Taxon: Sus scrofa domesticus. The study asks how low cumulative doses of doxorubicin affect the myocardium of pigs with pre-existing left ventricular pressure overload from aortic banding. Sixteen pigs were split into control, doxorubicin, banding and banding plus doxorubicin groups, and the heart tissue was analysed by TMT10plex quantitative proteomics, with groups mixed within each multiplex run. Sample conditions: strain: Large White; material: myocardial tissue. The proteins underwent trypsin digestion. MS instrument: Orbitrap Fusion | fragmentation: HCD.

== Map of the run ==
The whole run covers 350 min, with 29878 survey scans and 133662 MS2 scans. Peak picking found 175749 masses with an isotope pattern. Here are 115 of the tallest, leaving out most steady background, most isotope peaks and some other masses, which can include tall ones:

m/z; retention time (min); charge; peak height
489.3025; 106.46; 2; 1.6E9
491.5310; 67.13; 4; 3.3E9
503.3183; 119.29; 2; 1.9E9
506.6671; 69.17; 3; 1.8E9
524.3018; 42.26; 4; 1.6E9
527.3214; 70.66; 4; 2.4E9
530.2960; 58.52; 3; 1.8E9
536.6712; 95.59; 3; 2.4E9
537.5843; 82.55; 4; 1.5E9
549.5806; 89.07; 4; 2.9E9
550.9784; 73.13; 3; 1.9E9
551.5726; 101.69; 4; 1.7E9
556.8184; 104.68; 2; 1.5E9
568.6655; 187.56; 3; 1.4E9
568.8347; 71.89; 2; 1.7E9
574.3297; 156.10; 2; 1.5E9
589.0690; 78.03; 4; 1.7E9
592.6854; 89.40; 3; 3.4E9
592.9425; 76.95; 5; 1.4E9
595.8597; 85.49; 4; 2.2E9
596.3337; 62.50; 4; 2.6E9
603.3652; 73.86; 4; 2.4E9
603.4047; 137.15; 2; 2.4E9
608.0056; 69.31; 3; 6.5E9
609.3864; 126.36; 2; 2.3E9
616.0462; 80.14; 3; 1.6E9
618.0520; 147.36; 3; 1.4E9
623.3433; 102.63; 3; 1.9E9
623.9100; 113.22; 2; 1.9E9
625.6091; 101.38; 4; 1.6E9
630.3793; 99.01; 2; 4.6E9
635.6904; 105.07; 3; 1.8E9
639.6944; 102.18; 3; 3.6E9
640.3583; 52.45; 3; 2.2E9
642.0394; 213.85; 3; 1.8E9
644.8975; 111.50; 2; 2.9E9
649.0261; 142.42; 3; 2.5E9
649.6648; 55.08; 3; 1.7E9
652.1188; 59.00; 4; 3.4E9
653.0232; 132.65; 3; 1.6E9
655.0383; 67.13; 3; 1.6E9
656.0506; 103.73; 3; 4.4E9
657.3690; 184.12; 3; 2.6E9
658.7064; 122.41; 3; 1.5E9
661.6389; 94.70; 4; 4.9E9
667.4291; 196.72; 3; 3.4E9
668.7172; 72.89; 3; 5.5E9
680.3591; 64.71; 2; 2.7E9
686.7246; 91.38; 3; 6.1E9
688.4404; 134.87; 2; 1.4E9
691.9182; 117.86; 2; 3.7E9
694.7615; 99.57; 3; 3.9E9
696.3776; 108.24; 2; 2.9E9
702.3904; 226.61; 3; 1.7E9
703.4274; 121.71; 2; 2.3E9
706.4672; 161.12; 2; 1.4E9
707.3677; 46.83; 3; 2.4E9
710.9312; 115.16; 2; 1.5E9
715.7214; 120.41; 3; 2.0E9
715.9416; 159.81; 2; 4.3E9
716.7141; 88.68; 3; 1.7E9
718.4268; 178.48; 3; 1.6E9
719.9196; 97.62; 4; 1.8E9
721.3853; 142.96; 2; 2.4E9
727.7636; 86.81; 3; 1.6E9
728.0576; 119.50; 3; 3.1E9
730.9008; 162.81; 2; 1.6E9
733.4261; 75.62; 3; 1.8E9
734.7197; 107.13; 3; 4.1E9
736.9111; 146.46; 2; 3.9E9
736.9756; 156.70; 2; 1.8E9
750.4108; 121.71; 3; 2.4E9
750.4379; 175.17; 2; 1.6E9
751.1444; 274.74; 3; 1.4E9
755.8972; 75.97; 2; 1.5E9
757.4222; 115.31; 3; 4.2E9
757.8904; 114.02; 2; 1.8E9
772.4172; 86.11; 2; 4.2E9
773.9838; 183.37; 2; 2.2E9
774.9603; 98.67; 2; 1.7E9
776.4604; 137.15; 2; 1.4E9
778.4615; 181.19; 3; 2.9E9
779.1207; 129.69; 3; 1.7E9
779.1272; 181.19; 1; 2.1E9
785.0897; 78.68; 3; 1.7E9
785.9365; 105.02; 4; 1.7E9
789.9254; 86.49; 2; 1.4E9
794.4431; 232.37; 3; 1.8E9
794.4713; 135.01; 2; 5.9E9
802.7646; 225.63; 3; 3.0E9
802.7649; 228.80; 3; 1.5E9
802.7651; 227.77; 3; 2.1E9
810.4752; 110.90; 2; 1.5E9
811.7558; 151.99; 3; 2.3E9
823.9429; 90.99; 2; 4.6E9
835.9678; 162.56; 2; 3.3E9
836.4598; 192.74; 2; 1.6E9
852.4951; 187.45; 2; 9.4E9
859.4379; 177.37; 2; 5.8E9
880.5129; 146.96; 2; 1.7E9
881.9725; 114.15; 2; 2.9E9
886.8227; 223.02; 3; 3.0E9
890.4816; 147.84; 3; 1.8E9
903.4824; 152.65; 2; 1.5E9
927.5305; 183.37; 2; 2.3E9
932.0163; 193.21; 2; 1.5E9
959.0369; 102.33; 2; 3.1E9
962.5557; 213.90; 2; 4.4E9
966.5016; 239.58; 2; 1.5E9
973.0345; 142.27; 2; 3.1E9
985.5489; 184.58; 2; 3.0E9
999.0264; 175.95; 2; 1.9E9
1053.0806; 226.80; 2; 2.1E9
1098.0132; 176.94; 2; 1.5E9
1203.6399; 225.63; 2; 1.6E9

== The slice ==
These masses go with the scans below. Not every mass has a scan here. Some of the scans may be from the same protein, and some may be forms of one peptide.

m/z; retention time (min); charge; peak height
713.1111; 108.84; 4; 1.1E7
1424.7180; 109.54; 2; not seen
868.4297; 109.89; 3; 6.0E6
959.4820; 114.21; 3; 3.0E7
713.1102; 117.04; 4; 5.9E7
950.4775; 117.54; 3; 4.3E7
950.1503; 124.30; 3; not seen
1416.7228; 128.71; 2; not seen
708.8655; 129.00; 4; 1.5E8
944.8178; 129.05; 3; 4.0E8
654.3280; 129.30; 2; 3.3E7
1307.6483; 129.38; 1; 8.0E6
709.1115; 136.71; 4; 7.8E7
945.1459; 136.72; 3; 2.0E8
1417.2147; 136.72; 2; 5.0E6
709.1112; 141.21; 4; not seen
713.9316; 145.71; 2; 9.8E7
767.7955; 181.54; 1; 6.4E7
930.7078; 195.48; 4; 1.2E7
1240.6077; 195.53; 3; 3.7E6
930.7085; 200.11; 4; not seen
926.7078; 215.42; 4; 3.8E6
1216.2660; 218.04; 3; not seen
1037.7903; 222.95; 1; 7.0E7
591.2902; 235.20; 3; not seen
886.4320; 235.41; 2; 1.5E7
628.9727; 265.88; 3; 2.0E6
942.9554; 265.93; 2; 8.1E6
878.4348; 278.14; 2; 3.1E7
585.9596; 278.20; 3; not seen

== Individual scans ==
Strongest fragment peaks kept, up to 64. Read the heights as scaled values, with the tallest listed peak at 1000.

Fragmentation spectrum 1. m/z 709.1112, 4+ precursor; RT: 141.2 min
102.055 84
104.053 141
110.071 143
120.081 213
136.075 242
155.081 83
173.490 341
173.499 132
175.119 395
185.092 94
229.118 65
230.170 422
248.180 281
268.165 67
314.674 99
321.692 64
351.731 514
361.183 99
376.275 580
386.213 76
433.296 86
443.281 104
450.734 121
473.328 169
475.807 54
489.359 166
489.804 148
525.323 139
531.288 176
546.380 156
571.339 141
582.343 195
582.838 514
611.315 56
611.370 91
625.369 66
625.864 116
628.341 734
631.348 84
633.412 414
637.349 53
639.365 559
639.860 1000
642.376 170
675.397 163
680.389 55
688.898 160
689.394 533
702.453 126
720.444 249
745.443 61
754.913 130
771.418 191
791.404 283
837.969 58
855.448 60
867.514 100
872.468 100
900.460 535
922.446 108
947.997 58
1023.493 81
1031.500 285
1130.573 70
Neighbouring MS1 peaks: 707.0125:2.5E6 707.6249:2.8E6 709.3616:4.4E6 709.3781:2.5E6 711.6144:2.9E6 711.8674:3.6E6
Rank 1: [+229.1629]-K[+229.1629]DLYAN[+0.9840]NVMSGGTTMYPGIADR
Confidence: 0.55
Competing matches: [+229.1629]-K[+229.1629]DLYANN[+0.9840]VMSGGTTMYPGIADR (0.40)
Same sequence; the site is what is uncertain.
From: Actin, alpha skeletal muscle (ACTA1, P68137)
Labelled peaks for the leading candidate: immonium M 104.053; immonium Y 136.075; internal PG 155.081; y1 175.119; internal DL 229.118; cleaved tag 230.170; internal PGI 268.165; y6²⁺ 314.674; b2²⁺ 351.731; y3 361.183; b4²⁺ 489.804; b5²⁺ 525.323; y5 531.288; b6²⁺ 582.838; y6-NH3 611.315; y6 628.341; b7-NH3²⁺ 631.348; b7²⁺ 639.860; b8-H2O²⁺ 680.389; b8²⁺ 689.394; b2 702.453; b9²⁺ 754.913; y7 791.404; b12²⁺ 855.448; y8 922.446; y9 1023.493

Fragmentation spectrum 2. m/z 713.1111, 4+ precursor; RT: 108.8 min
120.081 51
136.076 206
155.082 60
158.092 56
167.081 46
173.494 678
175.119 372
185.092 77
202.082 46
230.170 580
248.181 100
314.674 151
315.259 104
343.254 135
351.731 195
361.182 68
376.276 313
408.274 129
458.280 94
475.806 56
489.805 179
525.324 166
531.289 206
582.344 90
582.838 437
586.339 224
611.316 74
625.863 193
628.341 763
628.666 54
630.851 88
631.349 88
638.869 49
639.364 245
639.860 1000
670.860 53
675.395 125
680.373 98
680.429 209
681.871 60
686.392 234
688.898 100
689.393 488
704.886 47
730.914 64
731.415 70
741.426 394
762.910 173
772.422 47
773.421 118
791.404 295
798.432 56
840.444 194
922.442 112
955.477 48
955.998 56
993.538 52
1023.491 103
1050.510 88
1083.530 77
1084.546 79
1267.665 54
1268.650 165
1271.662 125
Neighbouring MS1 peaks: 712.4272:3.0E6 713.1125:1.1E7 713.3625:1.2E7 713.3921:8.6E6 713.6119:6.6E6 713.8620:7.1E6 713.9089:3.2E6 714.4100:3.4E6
Rank 1: [+229.1629]-K[+229.1629]DLYAN[+0.9840]NVM[+15.9949]SGGTTMYPGIADR
Confidence: 0.70
Competing matches: [+229.1629]-K[+229.1629]DLYANN[+0.9840]VM[+15.9949]SGGTTMYPGIADR (0.25)
Same sequence; the site is what is uncertain.
From: Actin, alpha skeletal muscle (ACTA1, P68137)
Labelled peaks for the leading candidate: immonium Y 136.076; internal PG 155.082; y1-NH3 158.092; y1 175.119; internal SGG 202.082; cleaved tag 230.170; y6²⁺ 314.674; b2²⁺ 351.731; y3 361.182; b3²⁺ 408.274; b4²⁺ 489.805; b5²⁺ 525.324; y5 531.289; b6²⁺ 582.838; y6-NH3 611.316; y6 628.341; b7-H2O²⁺ 630.851; b7-NH3²⁺ 631.349; b7²⁺ 639.860; b8²⁺ 689.393; b9²⁺ 762.910; y7 791.404; y8 922.442; y9 1023.491

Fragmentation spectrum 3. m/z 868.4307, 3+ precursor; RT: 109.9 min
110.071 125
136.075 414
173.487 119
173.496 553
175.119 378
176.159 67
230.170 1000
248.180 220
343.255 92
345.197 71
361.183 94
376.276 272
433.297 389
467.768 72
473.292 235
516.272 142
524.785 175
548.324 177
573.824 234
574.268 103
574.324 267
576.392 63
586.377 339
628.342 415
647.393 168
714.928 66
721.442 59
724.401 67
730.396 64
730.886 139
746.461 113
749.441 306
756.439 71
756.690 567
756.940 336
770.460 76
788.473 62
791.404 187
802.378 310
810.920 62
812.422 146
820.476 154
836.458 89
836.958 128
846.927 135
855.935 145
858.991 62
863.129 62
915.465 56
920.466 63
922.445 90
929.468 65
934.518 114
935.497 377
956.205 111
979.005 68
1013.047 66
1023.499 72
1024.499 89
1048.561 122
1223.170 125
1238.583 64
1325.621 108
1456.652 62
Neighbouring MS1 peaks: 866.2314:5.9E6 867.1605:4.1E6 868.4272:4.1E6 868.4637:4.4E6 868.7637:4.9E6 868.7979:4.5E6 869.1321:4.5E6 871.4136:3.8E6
Rank 1: K[+229.1629]DLYANNVMSGGTTMYPGIADR
Confidence: 0.80
Competing matches: [+229.1629]-KDLYANNVMSGGTTMYPGIADR (0.20)
Same sequence; the site is what is uncertain.
From: Actin, alpha skeletal muscle (ACTA1, P68137)
Labelled peaks for the leading candidate: immonium Y 136.075; y1 175.119; cleaved tag 230.170; y3 361.183; b6²⁺ 467.768; b2 473.292; b7-NH3²⁺ 516.272; b7²⁺ 524.785; b8²⁺ 574.324; b3 586.377; y6 628.342; a4 721.442; b4 749.441; y7 791.404; b5 820.476; y8 922.445; b6 934.518; y9 1023.499; y9 isotope 1024.499; b7 1048.561; y12 1238.583; y13 1325.621; y14 1456.652

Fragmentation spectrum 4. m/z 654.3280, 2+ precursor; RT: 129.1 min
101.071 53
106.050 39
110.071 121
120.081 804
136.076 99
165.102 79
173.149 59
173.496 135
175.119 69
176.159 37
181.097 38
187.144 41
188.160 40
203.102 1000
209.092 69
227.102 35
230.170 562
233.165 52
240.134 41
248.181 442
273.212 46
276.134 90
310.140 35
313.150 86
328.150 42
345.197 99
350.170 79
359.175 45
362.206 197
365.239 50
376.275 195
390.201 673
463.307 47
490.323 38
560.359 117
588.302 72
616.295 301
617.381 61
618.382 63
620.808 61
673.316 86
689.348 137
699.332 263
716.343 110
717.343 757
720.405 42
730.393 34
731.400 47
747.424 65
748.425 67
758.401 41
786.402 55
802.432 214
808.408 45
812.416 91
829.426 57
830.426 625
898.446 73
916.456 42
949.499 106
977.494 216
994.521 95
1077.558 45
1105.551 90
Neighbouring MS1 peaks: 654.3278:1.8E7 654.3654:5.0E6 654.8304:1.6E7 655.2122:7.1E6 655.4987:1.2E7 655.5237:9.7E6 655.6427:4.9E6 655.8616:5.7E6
Rank 1: [+229.1629]-C[+57.0215]PETLFQPS
Confidence: 0.99
From: Actin, alpha skeletal muscle (ACTA1, P68137)
Labelled peaks: immonium Q 101.071; y1 106.050; immonium F 120.081; y2 203.102; internal PE-H2O 209.092; internal PE 227.102; cleaved tag 230.170; internal FQ 276.134; internal PET-H2O 310.140; y3-H2O 313.150; internal PET 328.150; a1 362.206; b1 390.201; a3 588.302; b3 616.295; a4 689.348; b4-H2O 699.332; b4 717.343; a5 802.432; b5-H2O 812.416; b5 830.426; a6 949.499; b6 977.494; a7 1077.558; b7 1105.551

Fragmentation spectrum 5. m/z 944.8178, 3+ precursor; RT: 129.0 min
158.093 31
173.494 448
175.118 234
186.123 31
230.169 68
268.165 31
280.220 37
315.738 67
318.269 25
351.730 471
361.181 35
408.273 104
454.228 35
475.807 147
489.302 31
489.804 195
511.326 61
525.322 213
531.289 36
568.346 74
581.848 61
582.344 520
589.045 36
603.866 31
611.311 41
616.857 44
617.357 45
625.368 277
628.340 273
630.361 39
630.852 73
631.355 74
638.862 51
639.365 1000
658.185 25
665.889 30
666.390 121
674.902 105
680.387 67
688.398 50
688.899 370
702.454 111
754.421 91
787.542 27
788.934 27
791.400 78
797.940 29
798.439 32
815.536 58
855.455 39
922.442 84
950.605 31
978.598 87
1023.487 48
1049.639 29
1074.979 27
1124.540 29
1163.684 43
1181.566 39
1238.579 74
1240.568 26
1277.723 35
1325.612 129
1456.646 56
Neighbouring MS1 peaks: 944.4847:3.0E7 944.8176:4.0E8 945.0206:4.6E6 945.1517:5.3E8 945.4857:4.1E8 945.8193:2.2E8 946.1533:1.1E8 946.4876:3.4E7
Rank 1: [+229.1629]-K[+229.1629]DLYANNVMSGGTTMYPGIADR
Confidence: 0.99
From: Actin, alpha skeletal muscle (ACTA1, P68137)
Labelled peaks: y1-NH3 158.093; y1 175.118; cleaved tag 230.169; internal PGI 268.165; b2²⁺ 351.730; y3 361.181; b3²⁺ 408.273; internal PGIAD 454.228; b4²⁺ 489.804; b5²⁺ 525.322; y5 531.289; b6²⁺ 582.344; y6-NH3 611.311; y6 628.340; b7-H2O²⁺ 630.361; b7-NH3²⁺ 630.852; b7-NH3²⁺ isotope 631.355; b7²⁺ 639.365; b8-NH3²⁺ 680.387; b8²⁺ 688.899; b2 702.454; b9²⁺ 754.421; a3 787.542; b10-H2O²⁺ 788.934; y7 791.400; b10²⁺ 797.940; b10²⁺ isotope 798.439; b3 815.536; y8 922.442; a4 950.605; b4 978.598; y9 1023.487; b5 1049.639; y10 1124.540; b6 1163.684; y11 1181.566; y12 1238.579; b7 1277.723; y13 1325.612; y14 1456.646

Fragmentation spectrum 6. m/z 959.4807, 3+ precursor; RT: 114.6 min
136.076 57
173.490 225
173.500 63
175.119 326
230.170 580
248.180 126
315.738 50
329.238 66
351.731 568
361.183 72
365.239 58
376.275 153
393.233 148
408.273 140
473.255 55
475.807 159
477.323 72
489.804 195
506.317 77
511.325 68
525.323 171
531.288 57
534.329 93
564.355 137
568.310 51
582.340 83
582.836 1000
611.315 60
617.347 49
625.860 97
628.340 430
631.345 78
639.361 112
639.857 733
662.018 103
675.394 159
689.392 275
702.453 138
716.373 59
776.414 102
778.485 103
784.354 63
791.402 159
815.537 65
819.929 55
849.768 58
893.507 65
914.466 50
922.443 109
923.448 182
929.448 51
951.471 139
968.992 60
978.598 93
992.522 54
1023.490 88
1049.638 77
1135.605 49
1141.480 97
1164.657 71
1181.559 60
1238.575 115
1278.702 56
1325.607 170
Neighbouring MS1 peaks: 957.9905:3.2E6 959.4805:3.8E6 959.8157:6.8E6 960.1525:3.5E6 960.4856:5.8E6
Rank 1: unassigned

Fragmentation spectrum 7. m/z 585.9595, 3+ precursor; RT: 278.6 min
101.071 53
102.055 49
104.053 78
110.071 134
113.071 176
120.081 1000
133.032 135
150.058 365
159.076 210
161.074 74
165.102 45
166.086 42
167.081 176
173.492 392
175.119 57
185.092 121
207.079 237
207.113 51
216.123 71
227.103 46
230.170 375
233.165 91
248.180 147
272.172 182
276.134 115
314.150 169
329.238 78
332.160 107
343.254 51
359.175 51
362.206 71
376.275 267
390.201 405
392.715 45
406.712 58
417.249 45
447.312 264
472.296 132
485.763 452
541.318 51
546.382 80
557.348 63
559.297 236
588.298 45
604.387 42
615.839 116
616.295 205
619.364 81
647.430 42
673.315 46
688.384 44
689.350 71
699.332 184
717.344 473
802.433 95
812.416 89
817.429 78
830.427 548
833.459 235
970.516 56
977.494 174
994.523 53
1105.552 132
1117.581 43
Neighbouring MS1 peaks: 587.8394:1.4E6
Compared with scan 4, this peptide measures about 448.22 Da heavier. Shared peaks include scan 4's b1, b3, b4, b5, b6 and b7.
Rank 1: [+229.1629]-C[+57.0215]PETLFQPSFIGM
Confidence: 0.99
From: Actin, alpha skeletal muscle (ACTA1, P68137)
Labelled peaks: immonium Q 101.071; immonium E 102.055; immonium M 104.053; immonium F 120.081; y1 150.058; internal PS-H2O 167.081; internal PS 185.092; y2 207.079; internal PE 227.103; cleaved tag 230.170; internal FQ 276.134; internal PSF-H2O 314.150; internal PSF 332.160; a1 362.206; b1 390.201; a3 588.298; b3 616.295; a4 689.350; b4-H2O 699.332; b4 717.344; a5 802.433; b5-H2O 812.416; b5 830.427; b6 977.494; b7 1105.552

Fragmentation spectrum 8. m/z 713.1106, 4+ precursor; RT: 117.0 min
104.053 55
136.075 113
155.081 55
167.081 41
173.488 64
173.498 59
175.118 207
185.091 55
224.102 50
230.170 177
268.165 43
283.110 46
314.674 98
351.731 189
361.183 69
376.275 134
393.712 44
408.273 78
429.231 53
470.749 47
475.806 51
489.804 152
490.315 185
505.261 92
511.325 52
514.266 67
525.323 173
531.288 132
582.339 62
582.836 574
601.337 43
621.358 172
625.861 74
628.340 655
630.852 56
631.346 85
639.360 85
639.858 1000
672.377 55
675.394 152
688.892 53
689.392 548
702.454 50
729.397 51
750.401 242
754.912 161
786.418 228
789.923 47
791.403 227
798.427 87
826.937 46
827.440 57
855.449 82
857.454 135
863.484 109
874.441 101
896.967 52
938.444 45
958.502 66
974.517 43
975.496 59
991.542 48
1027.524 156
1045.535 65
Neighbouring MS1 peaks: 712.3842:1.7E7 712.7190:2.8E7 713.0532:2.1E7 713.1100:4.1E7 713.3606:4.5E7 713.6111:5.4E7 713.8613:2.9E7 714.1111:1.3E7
Relative to scan 5, this peptide measures about 16.98 Da heavier. The peaks in common include scan 5's b3²⁺, b4²⁺, b5²⁺, y1, y3, y5, y6 and y7.
Rank 1: [+229.1629]-K[+229.1629]DLYAN[+0.9840]NVMSGGTTM[+15.9949]YPGIADR
Confidence: 0.80
Competing matches: [+229.1629]-K[+229.1629]DLYANN[+0.9840]VMSGGTTM[+15.9949]YPGIADR (0.15)
Same sequence; the site is what is uncertain.
From: Actin, alpha skeletal muscle (ACTA1, P68137)
Labelled peaks for the leading candidate: immonium M 104.053; immonium Y 136.075; internal PG 155.081; y1 175.118; cleaved tag 230.170; internal PGI 268.165; y6²⁺ 314.674; b2²⁺ 351.731; y3 361.183; b3²⁺ 408.273; b4²⁺ 489.804; y5-NH3 514.266; b5²⁺ 525.323; y5 531.288; b6²⁺ 582.836; y6 628.340; b7-H2O²⁺ 630.852; b7-NH3²⁺ 631.346; b7²⁺ 639.858; b8²⁺ 689.392; b2 702.454; b9²⁺ 754.912; y7 791.403; b10²⁺ 798.427; b11²⁺ 826.937; b11²⁺ isotope 827.440; b12²⁺ 855.449; y8-CH4SO 874.441; b13-H2O²⁺ 896.967; y8 938.444

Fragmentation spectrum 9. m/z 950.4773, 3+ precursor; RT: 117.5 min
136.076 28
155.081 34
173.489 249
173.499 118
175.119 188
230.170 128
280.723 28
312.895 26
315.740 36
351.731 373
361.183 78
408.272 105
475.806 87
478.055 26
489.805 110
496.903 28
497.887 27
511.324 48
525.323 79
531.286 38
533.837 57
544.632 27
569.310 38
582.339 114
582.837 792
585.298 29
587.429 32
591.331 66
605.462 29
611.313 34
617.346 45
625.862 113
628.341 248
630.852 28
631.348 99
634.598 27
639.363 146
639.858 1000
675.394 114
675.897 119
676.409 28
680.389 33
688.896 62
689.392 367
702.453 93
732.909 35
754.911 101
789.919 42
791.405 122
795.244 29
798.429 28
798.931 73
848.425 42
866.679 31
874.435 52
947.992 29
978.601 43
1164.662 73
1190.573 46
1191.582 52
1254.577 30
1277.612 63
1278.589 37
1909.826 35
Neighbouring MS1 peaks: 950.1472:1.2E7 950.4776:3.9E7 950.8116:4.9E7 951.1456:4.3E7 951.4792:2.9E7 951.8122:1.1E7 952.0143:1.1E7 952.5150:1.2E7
Relative to scan 5, this peptide measures about 16.98 Da heavier. Recurring here: that scan's b4, b4²⁺, b5²⁺, y1, y3, y5, y6 and y7.
Rank 1: [+229.1629]-K[+229.1629]DLYAN[+0.9840]NVMSGGTTM[+15.9949]YPGIADR
Confidence: 0.98
From: Actin, alpha skeletal muscle (ACTA1, P68137)
Labelled peaks: immonium Y 136.076; internal PG 155.081; y1 175.119; cleaved tag 230.170; b2²⁺ 351.731; y3 361.183; b3²⁺ 408.272; b4²⁺ 489.805; b5²⁺ 525.323; y5 531.286; b6²⁺ 582.837; b1 587.429; y6-NH3 611.313; y6 628.341; b7-H2O²⁺ 630.852; b7-NH3²⁺ 631.348; b7²⁺ 639.858; b8-H2O²⁺ 680.389; b8²⁺ 689.392; b2 702.453; b9²⁺ 754.911; b10-NH3²⁺ 789.919; y7 791.405; b10²⁺ 798.429; y8-CH4SO 874.435; b14-NH3²⁺ 947.992; b4 978.601; b6 1164.662; y12-CH4SO 1190.573; y12-CH4SO isotope 1191.582; y12 1254.577; y13-CH4SO 1277.612

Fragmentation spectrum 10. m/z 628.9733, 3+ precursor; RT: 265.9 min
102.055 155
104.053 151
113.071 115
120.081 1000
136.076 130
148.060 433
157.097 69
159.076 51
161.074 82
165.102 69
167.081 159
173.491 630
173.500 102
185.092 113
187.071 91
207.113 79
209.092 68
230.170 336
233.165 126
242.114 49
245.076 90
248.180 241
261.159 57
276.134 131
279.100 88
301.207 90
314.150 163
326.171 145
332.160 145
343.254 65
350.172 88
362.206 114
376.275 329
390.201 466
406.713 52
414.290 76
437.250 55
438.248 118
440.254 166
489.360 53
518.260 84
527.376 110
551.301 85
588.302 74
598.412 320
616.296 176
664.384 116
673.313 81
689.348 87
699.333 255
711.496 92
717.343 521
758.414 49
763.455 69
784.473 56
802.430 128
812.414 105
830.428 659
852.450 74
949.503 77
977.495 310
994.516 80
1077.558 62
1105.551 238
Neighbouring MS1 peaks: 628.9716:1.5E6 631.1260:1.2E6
Compared with scan 7, this peptide measures about 129.04 Da heavier. Shared peaks include that scan's b1, b3, b4, b5, b6 and b7. Shifted by that mass: scan 7's y1 to 279.100 (y2 here).
Rank 1: [+229.1629]-C[+57.0215]PETLFQPSFIGME
Confidence: 0.99
From: Actin, alpha skeletal muscle (ACTA1, P68137)
Labelled peaks: immonium E 102.055; immonium M 104.053; immonium F 120.081; y1 148.060; internal PS-CO 157.097; internal PS-H2O 167.081; internal PS 185.092; cleaved tag 230.170; internal LF-CO 233.165; internal LF 261.159; internal FQ 276.134; y2 279.100; internal PSF-H2O 314.150; internal PSF 332.160; a1 362.206; b1 390.201; a3 588.302; b3 616.296; a4 689.348; b4-H2O 699.333; b4 717.343; a5 802.430; b5-H2O 812.414; b5 830.428; a6 949.503; b6 977.495; a7 1077.558; b7 1105.551

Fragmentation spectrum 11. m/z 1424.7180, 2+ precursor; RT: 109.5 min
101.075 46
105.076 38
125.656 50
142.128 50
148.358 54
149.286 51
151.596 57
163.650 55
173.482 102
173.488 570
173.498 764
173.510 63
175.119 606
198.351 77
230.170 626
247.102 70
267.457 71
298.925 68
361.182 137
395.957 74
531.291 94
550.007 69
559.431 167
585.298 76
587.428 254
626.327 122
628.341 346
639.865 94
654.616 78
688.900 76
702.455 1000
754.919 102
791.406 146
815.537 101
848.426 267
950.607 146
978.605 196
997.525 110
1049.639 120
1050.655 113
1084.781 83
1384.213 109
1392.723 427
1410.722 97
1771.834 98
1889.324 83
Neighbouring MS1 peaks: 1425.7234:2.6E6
Relative to scan 9, the neutral mass is about 0.99 Da lighter. Shared peaks include scan 9's b1, b2, b4, y1, y3, y5, y6 and y7.
Rank 1: [+229.1629]-K[+229.1629]DLYANNVM[+15.9949]SGGTTMYPGIADR
Confidence: 0.55
Competing matches: [+229.1629]-K[+229.1629]DLYANNVMSGGTTM[+15.9949]YPGIADR (0.35)
Same sequence; the site is what is uncertain.
From: Actin, alpha skeletal muscle (ACTA1, P68137)
Labelled peaks for the leading candidate: y1 175.119; cleaved tag 230.170; y3 361.182; y5 531.291; a1 559.431; b1 587.428; y6 628.341; b2 702.455; y7 791.406; b3 815.537; a4 950.607; b4 978.605; b5 1049.639; prec-CH4SO²⁺ 1392.723

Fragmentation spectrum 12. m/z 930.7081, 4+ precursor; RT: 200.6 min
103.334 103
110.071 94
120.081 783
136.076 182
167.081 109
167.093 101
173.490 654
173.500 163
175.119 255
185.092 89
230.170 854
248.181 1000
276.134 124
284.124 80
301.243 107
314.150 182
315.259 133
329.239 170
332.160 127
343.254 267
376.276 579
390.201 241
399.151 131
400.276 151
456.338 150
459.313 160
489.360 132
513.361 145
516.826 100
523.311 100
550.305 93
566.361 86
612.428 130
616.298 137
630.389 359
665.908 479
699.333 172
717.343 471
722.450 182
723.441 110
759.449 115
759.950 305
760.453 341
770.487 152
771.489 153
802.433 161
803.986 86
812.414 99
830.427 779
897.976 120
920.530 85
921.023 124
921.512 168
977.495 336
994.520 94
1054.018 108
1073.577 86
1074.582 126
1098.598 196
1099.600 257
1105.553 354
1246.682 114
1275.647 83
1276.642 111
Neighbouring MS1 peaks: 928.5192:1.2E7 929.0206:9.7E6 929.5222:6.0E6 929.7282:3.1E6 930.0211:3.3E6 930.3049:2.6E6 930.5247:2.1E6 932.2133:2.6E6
Rank 1: [+229.1629]-C[+57.0215]PETLFQPSFIGMESAGIH[+57.0215]ETTYNSIM[+15.9949]K[+229.1629]
Confidence: 0.25
Competing matches: something unlisted (0.75)
From: Actin, alpha skeletal muscle (ACTA1, P68137), if the peptide is right
Labelled peaks: immonium H 110.071; immonium F 120.081; immonium Y 136.076; cleaved tag 230.170; internal PSF-H2O 314.150; internal PSF 332.160; y1 376.276; b1 390.201; y2-CH4SO 459.313; y2 523.311; b3 616.298; b4-H2O 699.333; b4 717.343; a5 802.433; b5-H2O 812.414; b5 830.427; b6 977.495; b7 1105.553

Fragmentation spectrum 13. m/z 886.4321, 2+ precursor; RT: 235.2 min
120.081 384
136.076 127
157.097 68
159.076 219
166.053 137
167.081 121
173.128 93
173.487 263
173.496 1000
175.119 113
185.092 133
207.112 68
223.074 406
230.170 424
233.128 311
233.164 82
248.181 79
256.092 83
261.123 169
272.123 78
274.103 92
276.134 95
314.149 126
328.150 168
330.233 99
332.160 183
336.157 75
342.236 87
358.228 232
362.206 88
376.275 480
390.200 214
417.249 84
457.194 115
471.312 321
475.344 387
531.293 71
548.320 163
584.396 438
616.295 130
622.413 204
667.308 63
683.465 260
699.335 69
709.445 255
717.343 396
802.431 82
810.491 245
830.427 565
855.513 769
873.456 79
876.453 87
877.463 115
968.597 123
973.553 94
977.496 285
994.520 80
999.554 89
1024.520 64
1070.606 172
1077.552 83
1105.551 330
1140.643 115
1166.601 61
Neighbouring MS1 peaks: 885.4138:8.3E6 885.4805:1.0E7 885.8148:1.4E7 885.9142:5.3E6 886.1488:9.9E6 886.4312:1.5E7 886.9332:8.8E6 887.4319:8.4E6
Compared with scan 7, this peptide measures about 15.99 Da heavier. The peaks in common include that scan's b1, b3, b4, b5, b6 and b7. Moved by the same mass: that scan's y1 to 166.053, y2 to 223.074.
Rank 1: [+229.1629]-C[+57.0215]PETLFQPSFIGM[+15.9949]
Confidence: 0.99
From: Actin, alpha skeletal muscle (ACTA1, P68137)
Labelled peaks: immonium F 120.081; y2-CH4SO 159.076; y1 166.053; y2 223.074; cleaved tag 230.170; internal PSF-H2O 314.149; internal PET 328.150; internal PSF 332.160; y3 336.157; a1 362.206; b1 390.200; b3 616.295; y6 667.308; b4-H2O 699.335; b4 717.343; a5 802.431; b5 830.427; b6 977.496; a7 1077.552; b7 1105.551

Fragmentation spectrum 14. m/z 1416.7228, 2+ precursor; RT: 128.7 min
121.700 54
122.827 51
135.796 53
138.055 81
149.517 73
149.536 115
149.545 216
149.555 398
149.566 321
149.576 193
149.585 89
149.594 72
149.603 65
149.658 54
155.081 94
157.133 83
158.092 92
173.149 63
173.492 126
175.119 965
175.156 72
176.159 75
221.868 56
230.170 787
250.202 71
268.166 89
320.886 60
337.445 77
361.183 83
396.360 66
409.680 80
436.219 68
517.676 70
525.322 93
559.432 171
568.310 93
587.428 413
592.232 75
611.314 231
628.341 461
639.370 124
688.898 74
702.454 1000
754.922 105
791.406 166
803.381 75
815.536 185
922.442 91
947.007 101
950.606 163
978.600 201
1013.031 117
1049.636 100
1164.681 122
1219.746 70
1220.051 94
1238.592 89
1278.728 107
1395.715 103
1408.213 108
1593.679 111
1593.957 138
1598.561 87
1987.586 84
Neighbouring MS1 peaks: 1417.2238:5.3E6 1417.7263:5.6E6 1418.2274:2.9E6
Same neutral mass as scan 5, at another charge and at about the same time. The peaks in common include that scan's b4, b5, y1, y3, y6, y7, y8 and y12.
Rank 1: [+229.1629]-K[+229.1629]DLYANNVMSGGTTMYPGIADR
Confidence: 0.99
From: Actin, alpha skeletal muscle (ACTA1, P68137)
Labelled peaks: internal PG 155.081; y1-NH3 158.092; y1 175.119; cleaved tag 230.170; internal PGI 268.166; y3 361.183; a1 559.432; b1 587.428; y6-NH3 611.314; y6 628.341; b2 702.454; y7 791.406; b3 815.536; y8 922.442; b14-H2O²⁺ 947.007; a4 950.606; b4 978.600; b5 1049.636; y12 1238.592; prec-NH3²⁺ 1408.213

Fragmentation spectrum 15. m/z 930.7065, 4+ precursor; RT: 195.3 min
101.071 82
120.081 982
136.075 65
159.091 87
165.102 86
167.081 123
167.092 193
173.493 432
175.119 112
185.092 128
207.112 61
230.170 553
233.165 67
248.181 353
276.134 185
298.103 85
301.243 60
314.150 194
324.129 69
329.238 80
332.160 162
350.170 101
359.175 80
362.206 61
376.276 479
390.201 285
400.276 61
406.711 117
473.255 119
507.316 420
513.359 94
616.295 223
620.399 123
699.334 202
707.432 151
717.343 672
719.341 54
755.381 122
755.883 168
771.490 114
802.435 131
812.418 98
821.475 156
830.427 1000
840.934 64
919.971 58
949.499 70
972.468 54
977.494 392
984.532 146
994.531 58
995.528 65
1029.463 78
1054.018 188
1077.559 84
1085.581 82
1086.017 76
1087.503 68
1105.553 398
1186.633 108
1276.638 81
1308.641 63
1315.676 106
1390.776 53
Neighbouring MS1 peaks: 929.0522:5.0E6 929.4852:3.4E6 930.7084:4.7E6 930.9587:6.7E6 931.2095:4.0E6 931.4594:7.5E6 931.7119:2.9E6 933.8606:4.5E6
Against scan 13, the neutral mass is about 1947.95 Da heavier. The peaks in common include that scan's b1, b3, b4, b5, b6 and b7.
Rank 1: [+229.1629]-C[+57.0215]PETLFQPSFIGM[+15.9949]ESAGIH[+57.0215]ETTYNSIMK[+229.1629]
Confidence: 0.85
Competing matches: something unlisted (0.15)
From: Actin, alpha skeletal muscle (ACTA1, P68137)
Labelled peaks: immonium Q 101.071; immonium F 120.081; immonium Y 136.075; internal PS-H2O 167.081; internal PS 185.092; cleaved tag 230.170; internal FQ 276.134; internal PSF-H2O 314.150; internal H[+57.0215]E 324.129; internal PSF 332.160; a1 362.206; y1 376.276; b1 390.201; y2 507.316; b3 616.295; y3 620.399; b4-H2O 699.334; y4 707.432; b4 717.343; y10²⁺ 755.381; y10²⁺ isotope 755.883; a5 802.435; b5-H2O 812.418; y5 821.475; b5 830.427; a6 949.499; b6 977.494; y6 984.532; y17-CH4SO²⁺ 1054.018; a7 1077.559; y7 1085.581; y17²⁺ 1086.017; b7 1105.553; y8 1186.633; y9 1315.676

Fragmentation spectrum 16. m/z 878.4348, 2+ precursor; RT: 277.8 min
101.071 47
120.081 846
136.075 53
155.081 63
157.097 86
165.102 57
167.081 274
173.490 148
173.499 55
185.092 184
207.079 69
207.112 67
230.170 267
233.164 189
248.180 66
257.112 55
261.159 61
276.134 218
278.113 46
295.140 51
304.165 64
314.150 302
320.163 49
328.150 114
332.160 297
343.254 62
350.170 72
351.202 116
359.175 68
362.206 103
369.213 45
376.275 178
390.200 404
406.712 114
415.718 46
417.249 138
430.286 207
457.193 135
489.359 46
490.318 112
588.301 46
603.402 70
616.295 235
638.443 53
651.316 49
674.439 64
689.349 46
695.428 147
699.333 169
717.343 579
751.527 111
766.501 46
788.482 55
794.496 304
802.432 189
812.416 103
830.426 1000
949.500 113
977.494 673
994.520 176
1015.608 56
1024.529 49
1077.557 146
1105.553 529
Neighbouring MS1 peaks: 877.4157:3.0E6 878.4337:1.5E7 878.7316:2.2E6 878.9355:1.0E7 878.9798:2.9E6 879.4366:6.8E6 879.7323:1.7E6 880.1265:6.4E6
Same neutral mass as scan 7, at another charge. The peaks in common include that scan's b1, b3, b4, b5, b6, b7 and y2.
Rank 1: [+229.1629]-C[+57.0215]PETLFQPSFIGM
Confidence: 0.99
From: Actin, alpha skeletal muscle (ACTA1, P68137)
Labelled peaks: immonium Q 101.071; immonium F 120.081; internal PS-CO 157.097; internal PS-H2O 167.081; internal PS 185.092; y2 207.079; cleaved tag 230.170; internal LF-CO 233.164; internal LF 261.159; internal FQ 276.134; internal PSF-H2O 314.150; y3 320.163; internal PET 328.150; internal PSF 332.160; a1 362.206; b1 390.200; a3 588.301; b3 616.295; y6 651.316; a4 689.349; b4-H2O 699.333; b4 717.343; a5 802.432; b5-H2O 812.416; b5 830.426; a6 949.500; b6 977.494; a7 1077.557; b7 1105.553

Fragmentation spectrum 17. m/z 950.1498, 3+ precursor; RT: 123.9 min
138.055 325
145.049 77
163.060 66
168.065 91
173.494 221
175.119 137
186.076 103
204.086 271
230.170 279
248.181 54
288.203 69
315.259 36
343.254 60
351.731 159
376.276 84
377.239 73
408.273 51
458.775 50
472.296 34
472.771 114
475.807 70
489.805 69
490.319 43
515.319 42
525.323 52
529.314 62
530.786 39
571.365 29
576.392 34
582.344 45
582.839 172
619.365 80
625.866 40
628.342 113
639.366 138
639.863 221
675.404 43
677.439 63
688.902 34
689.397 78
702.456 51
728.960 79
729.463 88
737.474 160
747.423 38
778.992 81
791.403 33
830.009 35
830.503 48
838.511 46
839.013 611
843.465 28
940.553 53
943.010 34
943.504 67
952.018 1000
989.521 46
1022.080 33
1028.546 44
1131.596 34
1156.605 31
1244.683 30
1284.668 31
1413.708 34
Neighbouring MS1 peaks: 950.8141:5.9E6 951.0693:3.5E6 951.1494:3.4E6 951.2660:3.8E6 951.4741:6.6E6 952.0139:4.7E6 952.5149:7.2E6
Compared with scan 9, the neutral mass is about 0.98 Da lighter. The peaks in common include scan 9's b2, b2²⁺, b3²⁺, b4²⁺, b5²⁺, y1, y6 and y7. Moved by the same mass, divided by the ion's charge: scan 9's b6²⁺ to 582.344, b7²⁺ to 639.366, b8²⁺ to 688.902.
Rank 1: [+229.1629]-K[+229.1629]DLYANNVM[+15.9949]SGGTTMYPGIADR
Confidence: 0.50
Competing matches: [+229.1629]-K[+229.1629]DLYANNVMSGGTTM[+15.9949]YPGIADR (0.40)
Same sequence; the site is what is uncertain.
From: Actin, alpha skeletal muscle (ACTA1, P68137)
Labelled peaks for the leading candidate: y1 175.119; cleaved tag 230.170; b2²⁺ 351.731; b3²⁺ 408.273; b4²⁺ 489.805; b5²⁺ 525.323; b6²⁺ 582.344; y6 628.342; b7²⁺ 639.366; b8²⁺ 688.902; b2 702.456; y7 791.403

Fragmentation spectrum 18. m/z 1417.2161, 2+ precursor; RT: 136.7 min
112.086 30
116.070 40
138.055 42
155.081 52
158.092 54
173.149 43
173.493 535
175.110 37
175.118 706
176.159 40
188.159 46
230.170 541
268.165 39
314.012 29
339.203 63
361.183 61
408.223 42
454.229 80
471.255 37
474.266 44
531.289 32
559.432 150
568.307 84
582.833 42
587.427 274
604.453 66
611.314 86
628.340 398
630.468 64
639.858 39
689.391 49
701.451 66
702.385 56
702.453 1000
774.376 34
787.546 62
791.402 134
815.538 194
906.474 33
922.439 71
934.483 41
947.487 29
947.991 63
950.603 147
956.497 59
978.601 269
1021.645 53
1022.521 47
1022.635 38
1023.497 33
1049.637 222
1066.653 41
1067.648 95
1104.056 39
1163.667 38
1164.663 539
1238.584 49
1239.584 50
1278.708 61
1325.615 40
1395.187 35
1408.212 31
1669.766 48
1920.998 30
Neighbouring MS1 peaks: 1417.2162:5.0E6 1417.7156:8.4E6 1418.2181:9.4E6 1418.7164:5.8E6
Relative to scan 5, the neutral mass is about 0.99 Da heavier. The peaks in common include scan 5's y3, y5, y6, y7, y8, y9, y12 and y13. Moved by the same mass: scan 5's b6 to 1164.663, b7 to 1278.708.
Rank 1: [+229.1629]-K[+229.1629]DLYAN[+0.9840]NVMSGGTTMYPGIADR
Confidence: 0.99
From: Actin, alpha skeletal muscle (ACTA1, P68137)
Labelled peaks: immonium R-NH3 112.086; internal PG 155.081; y1-NH3 158.092; y1 175.118; cleaved tag 230.170; internal PGI 268.165; internal PGIA 339.203; y3 361.183; internal PGIAD 454.229; y4 474.266; y5 531.289; a1 559.432; b1 587.427; y6-NH3 611.314; y6 628.340; b2 702.453; y7-NH3 774.376; a3 787.546; y7 791.402; b3 815.538; y8 922.439; b14-H2O²⁺ 947.487; b14-NH3²⁺ 947.991; a4 950.603; b14²⁺ 956.497; b4 978.601; a5 1021.645; y9 1023.497; b5 1049.637; b6 1164.663; y12 1238.584; y12 isotope 1239.584; b7 1278.708; y13 1325.615; prec-H2O²⁺ 1408.212; y16 1669.766

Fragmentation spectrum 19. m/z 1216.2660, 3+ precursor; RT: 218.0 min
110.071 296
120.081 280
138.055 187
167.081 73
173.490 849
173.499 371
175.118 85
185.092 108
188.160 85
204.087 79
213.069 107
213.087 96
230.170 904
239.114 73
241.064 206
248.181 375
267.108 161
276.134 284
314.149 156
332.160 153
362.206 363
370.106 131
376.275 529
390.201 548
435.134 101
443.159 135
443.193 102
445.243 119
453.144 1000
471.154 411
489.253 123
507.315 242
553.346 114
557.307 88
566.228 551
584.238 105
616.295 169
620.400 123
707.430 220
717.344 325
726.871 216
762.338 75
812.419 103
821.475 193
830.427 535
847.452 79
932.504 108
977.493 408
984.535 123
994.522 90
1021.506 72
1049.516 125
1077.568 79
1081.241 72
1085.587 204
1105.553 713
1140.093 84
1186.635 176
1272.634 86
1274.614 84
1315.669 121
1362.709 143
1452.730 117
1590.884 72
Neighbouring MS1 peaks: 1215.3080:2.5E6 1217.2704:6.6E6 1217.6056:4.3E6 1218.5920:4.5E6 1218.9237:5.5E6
Against scan 15, this peptide measures about 73.02 Da lighter. Recurring here: that scan's y2, y3, y4, y5, y6, y7, y8 and y9. Moved by the same mass, divided by the ion's charge: that scan's y17²⁺ to 1049.516.
Rank 1: [+229.1629]-C[+57.0215]PETLFQPSFIGMESAGIHETTYNSIMK[+229.1629]
Confidence: 0.99
From: Actin, alpha skeletal muscle (ACTA1, P68137)
Labelled peaks: immonium H 110.071; immonium F 120.081; internal PS-H2O 167.081; internal PS 185.092; cleaved tag 230.170; internal HE-CO 239.114; internal HE 267.108; internal FQ 276.134; internal PSF-H2O 314.149; internal PSF 332.160; a1 362.206; y1 376.275; b1 390.201; internal PSFI 445.243; y2 507.315; b3 616.295; y3 620.400; y4 707.430; b4 717.344; y10²⁺ 726.871; b5-H2O 812.419; y5 821.475; b5 830.427; b6 977.493; y6 984.535; y17²⁺ 1049.516; y7 1085.587; b7 1105.553; y8 1186.635; y9 1315.669; y10 1452.730

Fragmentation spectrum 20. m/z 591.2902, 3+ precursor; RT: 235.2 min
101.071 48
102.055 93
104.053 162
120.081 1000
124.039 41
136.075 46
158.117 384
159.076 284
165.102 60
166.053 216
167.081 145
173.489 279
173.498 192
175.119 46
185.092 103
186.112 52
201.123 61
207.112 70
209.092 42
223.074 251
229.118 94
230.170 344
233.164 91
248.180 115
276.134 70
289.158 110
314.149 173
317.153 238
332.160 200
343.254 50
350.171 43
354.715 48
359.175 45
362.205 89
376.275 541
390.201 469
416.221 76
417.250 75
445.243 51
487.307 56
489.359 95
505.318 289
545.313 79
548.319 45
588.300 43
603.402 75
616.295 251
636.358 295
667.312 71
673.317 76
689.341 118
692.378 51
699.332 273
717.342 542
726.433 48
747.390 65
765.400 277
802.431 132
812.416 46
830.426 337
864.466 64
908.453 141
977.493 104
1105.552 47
Same neutral mass as scan 13, in a different charge state and at about the same time. The peaks in common include that scan's b3, b4, b5, b6, b7, y1, y2 and y6.
Rank 1: [+229.1629]-C[+57.0215]PETLFQPSFIGM[+15.9949]
Confidence: 0.99
From: Actin, alpha skeletal muscle (ACTA1, P68137)
Labelled peaks: immonium Q 101.071; immonium E 102.055; immonium M 104.053; immonium F 120.081; y2-CH4SO 159.076; y1 166.053; y2 223.074; cleaved tag 230.170; internal PSF-H2O 314.149; internal PSF 332.160; a1 362.205; b1 390.201; internal PSFI 445.243; a3 588.300; b3 616.295; y6 667.312; b4-H2O 699.332; b4 717.342; a5 802.431; b5-H2O 812.416; b5 830.426; b6 977.493; b7 1105.552

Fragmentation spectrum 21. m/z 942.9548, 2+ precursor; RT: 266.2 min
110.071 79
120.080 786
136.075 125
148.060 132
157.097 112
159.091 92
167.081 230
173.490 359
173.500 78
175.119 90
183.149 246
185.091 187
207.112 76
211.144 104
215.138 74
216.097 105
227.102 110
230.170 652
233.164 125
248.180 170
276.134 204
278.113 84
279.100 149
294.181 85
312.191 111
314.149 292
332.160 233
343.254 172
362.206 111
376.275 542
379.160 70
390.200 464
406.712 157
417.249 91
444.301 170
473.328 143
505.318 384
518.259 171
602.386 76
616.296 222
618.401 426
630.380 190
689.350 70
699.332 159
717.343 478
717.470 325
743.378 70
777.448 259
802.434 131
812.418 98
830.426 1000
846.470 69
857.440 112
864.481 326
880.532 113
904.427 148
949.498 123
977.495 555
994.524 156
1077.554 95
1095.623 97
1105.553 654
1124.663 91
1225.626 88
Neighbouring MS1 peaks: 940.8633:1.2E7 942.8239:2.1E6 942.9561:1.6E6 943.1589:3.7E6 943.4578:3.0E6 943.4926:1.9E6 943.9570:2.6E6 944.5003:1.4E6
Same neutral mass as scan 10, in a different charge state and at about the same time. Recurring here: scan 10's b1, b3, b4, b5, b6, b7, y1 and y2.
Rank 1: [+229.1629]-C[+57.0215]PETLFQPSFIGME
Confidence: 0.99
From: Actin, alpha skeletal muscle (ACTA1, P68137)
Labelled peaks: immonium F 120.080; y1 148.060; cleaved tag 230.170; y2 279.100; internal PSF-H2O 314.149; internal PSF 332.160; a1 362.206; b1 390.200; b3 616.296; a4 689.350; b4-H2O 699.332; b4 717.343; a5 802.434; b5-H2O 812.418; b5 830.426; a6 949.498; b6 977.495; a7 1077.554; b7 1105.553

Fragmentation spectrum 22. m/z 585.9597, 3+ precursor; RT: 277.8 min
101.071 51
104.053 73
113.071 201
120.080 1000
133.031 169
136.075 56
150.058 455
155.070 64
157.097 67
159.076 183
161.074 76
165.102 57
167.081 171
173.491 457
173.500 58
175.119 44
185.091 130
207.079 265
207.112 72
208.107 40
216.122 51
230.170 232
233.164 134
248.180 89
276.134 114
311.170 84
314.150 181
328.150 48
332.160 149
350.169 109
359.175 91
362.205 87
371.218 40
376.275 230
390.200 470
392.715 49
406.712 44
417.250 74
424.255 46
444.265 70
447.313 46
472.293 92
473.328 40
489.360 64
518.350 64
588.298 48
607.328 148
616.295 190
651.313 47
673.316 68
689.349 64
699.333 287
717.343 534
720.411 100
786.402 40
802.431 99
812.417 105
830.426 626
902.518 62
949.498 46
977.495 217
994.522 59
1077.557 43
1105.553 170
The same precursor as scan 7. Recurring here: that scan's b1, b3, b4, b5, b6, b7, y1 and y2.
Rank 1: [+229.1629]-C[+57.0215]PETLFQPSFIGM
Confidence: 0.99
From: Actin, alpha skeletal muscle (ACTA1, P68137)
Labelled peaks: immonium Q 101.071; immonium M 104.053; immonium F 120.080; y1 150.058; internal PS-CO 157.097; internal PS-H2O 167.081; internal PS 185.091; y2 207.079; cleaved tag 230.170; internal FQ 276.134; internal PSF-H2O 314.150; internal PET 328.150; internal PSF 332.160; a1 362.205; b1 390.200; a3 588.298; b3 616.295; y6 651.313; a4 689.349; b4-H2O 699.333; b4 717.343; a5 802.431; b5-H2O 812.417; b5 830.426; a6 949.498; b6 977.495; a7 1077.557; b7 1105.553

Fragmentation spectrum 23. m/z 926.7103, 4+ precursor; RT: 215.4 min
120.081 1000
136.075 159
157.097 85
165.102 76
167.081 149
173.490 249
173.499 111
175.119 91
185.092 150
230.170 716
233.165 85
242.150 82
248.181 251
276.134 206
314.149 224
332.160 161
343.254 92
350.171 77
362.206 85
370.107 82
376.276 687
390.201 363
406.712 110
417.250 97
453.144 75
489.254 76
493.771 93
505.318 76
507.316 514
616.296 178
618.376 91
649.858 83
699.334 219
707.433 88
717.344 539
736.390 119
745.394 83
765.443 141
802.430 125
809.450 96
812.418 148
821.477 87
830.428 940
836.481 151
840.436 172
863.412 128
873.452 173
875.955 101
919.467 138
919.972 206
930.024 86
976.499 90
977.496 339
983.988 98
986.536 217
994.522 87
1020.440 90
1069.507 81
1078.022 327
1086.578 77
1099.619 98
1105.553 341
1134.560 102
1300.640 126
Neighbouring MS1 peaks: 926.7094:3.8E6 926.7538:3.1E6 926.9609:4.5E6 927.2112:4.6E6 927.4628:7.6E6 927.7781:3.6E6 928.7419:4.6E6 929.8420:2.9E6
Against scan 19, the neutral mass is about 57.04 Da heavier. Shared peaks include that scan's b4, b5, b6, b7, y1, y2, y4 and y5. Moved by the same mass, divided by the ion's charge: scan 19's y17²⁺ to 1078.022.
Rank 1: [+229.1629]-C[+57.0215]PETLFQPSFIGMESAGIH[+57.0215]ETTYNSIMK[+229.1629]
Confidence: 0.65
Competing matches: something unlisted (0.35)
From: Actin, alpha skeletal muscle (ACTA1, P68137), if the peptide is right
Labelled peaks: immonium F 120.081; immonium Y 136.075; internal PS-CO 157.097; internal PS-H2O 167.081; internal PS 185.092; cleaved tag 230.170; internal AGI 242.150; internal FQ 276.134; internal PSF-H2O 314.149; internal PSF 332.160; a1 362.206; y1 376.276; b1 390.201; y2 507.316; b3 616.296; b4-H2O 699.334; y4 707.433; b4 717.344; a5 802.430; b5-H2O 812.418; y5 821.477; b5 830.428; y12²⁺ 840.436; y13²⁺ 875.955; y14²⁺ 919.467; y14²⁺ isotope 919.972; b6 977.496; y15²⁺ 983.988; y17-NH3²⁺ 1069.507; y17²⁺ 1078.022; b7 1105.553; y18²⁺ 1134.560

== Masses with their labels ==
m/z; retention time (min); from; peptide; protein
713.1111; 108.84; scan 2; [+229.1629]-K[+229.1629]DLYAN[+0.9840]NVM[+15.9949]SGGTTMYPGIADR (site uncertain); ACTA1
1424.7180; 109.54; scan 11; [+229.1629]-K[+229.1629]DLYANNVM[+15.9949]SGGTTMYPGIADR (site uncertain); ACTA1
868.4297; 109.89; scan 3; K[+229.1629]DLYANNVMSGGTTMYPGIADR (site uncertain); ACTA1
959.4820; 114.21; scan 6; unknown; -
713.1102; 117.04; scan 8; [+229.1629]-K[+229.1629]DLYAN[+0.9840]NVMSGGTTM[+15.9949]YPGIADR (site uncertain); ACTA1
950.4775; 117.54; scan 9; [+229.1629]-K[+229.1629]DLYAN[+0.9840]NVMSGGTTM[+15.9949]YPGIADR; ACTA1
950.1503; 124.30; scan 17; [+229.1629]-K[+229.1629]DLYANNVM[+15.9949]SGGTTMYPGIADR (site uncertain); ACTA1
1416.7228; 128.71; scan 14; [+229.1629]-K[+229.1629]DLYANNVMSGGTTMYPGIADR; ACTA1
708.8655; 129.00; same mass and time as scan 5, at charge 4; [+229.1629]-K[+229.1629]DLYANNVMSGGTTMYPGIADR; ACTA1
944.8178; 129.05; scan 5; [+229.1629]-K[+229.1629]DLYANNVMSGGTTMYPGIADR; ACTA1
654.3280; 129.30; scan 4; [+229.1629]-C[+57.0215]PETLFQPS; ACTA1
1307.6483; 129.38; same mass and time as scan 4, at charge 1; [+229.1629]-C[+57.0215]PETLFQPS; ACTA1
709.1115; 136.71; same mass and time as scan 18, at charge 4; [+229.1629]-K[+229.1629]DLYAN[+0.9840]NVMSGGTTMYPGIADR; ACTA1
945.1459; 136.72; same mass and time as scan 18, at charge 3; [+229.1629]-K[+229.1629]DLYAN[+0.9840]NVMSGGTTMYPGIADR; ACTA1
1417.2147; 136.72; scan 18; [+229.1629]-K[+229.1629]DLYAN[+0.9840]NVMSGGTTMYPGIADR; ACTA1
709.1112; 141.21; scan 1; [+229.1629]-K[+229.1629]DLYAN[+0.9840]NVMSGGTTMYPGIADR (site uncertain); ACTA1
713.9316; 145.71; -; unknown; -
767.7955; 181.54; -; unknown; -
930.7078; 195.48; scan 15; [+229.1629]-C[+57.0215]PETLFQPSFIGM[+15.9949]ESAGIH[+57.0215]ETTYNSIMK[+229.1629]; ACTA1
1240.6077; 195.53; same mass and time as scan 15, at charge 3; [+229.1629]-C[+57.0215]PETLFQPSFIGM[+15.9949]ESAGIH[+57.0215]ETTYNSIMK[+229.1629]; ACTA1
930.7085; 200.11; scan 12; [+229.1629]-C[+57.0215]PETLFQPSFIGMESAGIH[+57.0215]ETTYNSIM[+15.9949]K[+229.1629] (only a guess); ACTA1, if the peptide is right
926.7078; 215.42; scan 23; [+229.1629]-C[+57.0215]PETLFQPSFIGMESAGIH[+57.0215]ETTYNSIMK[+229.1629] (uncertain); ACTA1, if the peptide is right
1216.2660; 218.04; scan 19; [+229.1629]-C[+57.0215]PETLFQPSFIGMESAGIHETTYNSIMK[+229.1629]; ACTA1
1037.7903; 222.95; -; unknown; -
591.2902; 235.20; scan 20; [+229.1629]-C[+57.0215]PETLFQPSFIGM[+15.9949]; ACTA1
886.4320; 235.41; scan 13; [+229.1629]-C[+57.0215]PETLFQPSFIGM[+15.9949]; ACTA1
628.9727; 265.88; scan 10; [+229.1629]-C[+57.0215]PETLFQPSFIGME; ACTA1
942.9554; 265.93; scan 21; [+229.1629]-C[+57.0215]PETLFQPSFIGME; ACTA1
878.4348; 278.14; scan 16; [+229.1629]-C[+57.0215]PETLFQPSFIGM; ACTA1
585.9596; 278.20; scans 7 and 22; [+229.1629]-C[+57.0215]PETLFQPSFIGM; ACTA1

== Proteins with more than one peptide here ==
- Scans 1, 2, 3, 4, 5, 7, 8, 9, 10, 11, 13, 14, 15, 16, 17, 18, 19, 20, 21 and 22: 5 peptides of Actin, alpha skeletal muscle (ACTA1, P68137). These scans cover residues 259-286 and 293-314 of its 377 residues. Scans 12 and 23 may belong here too.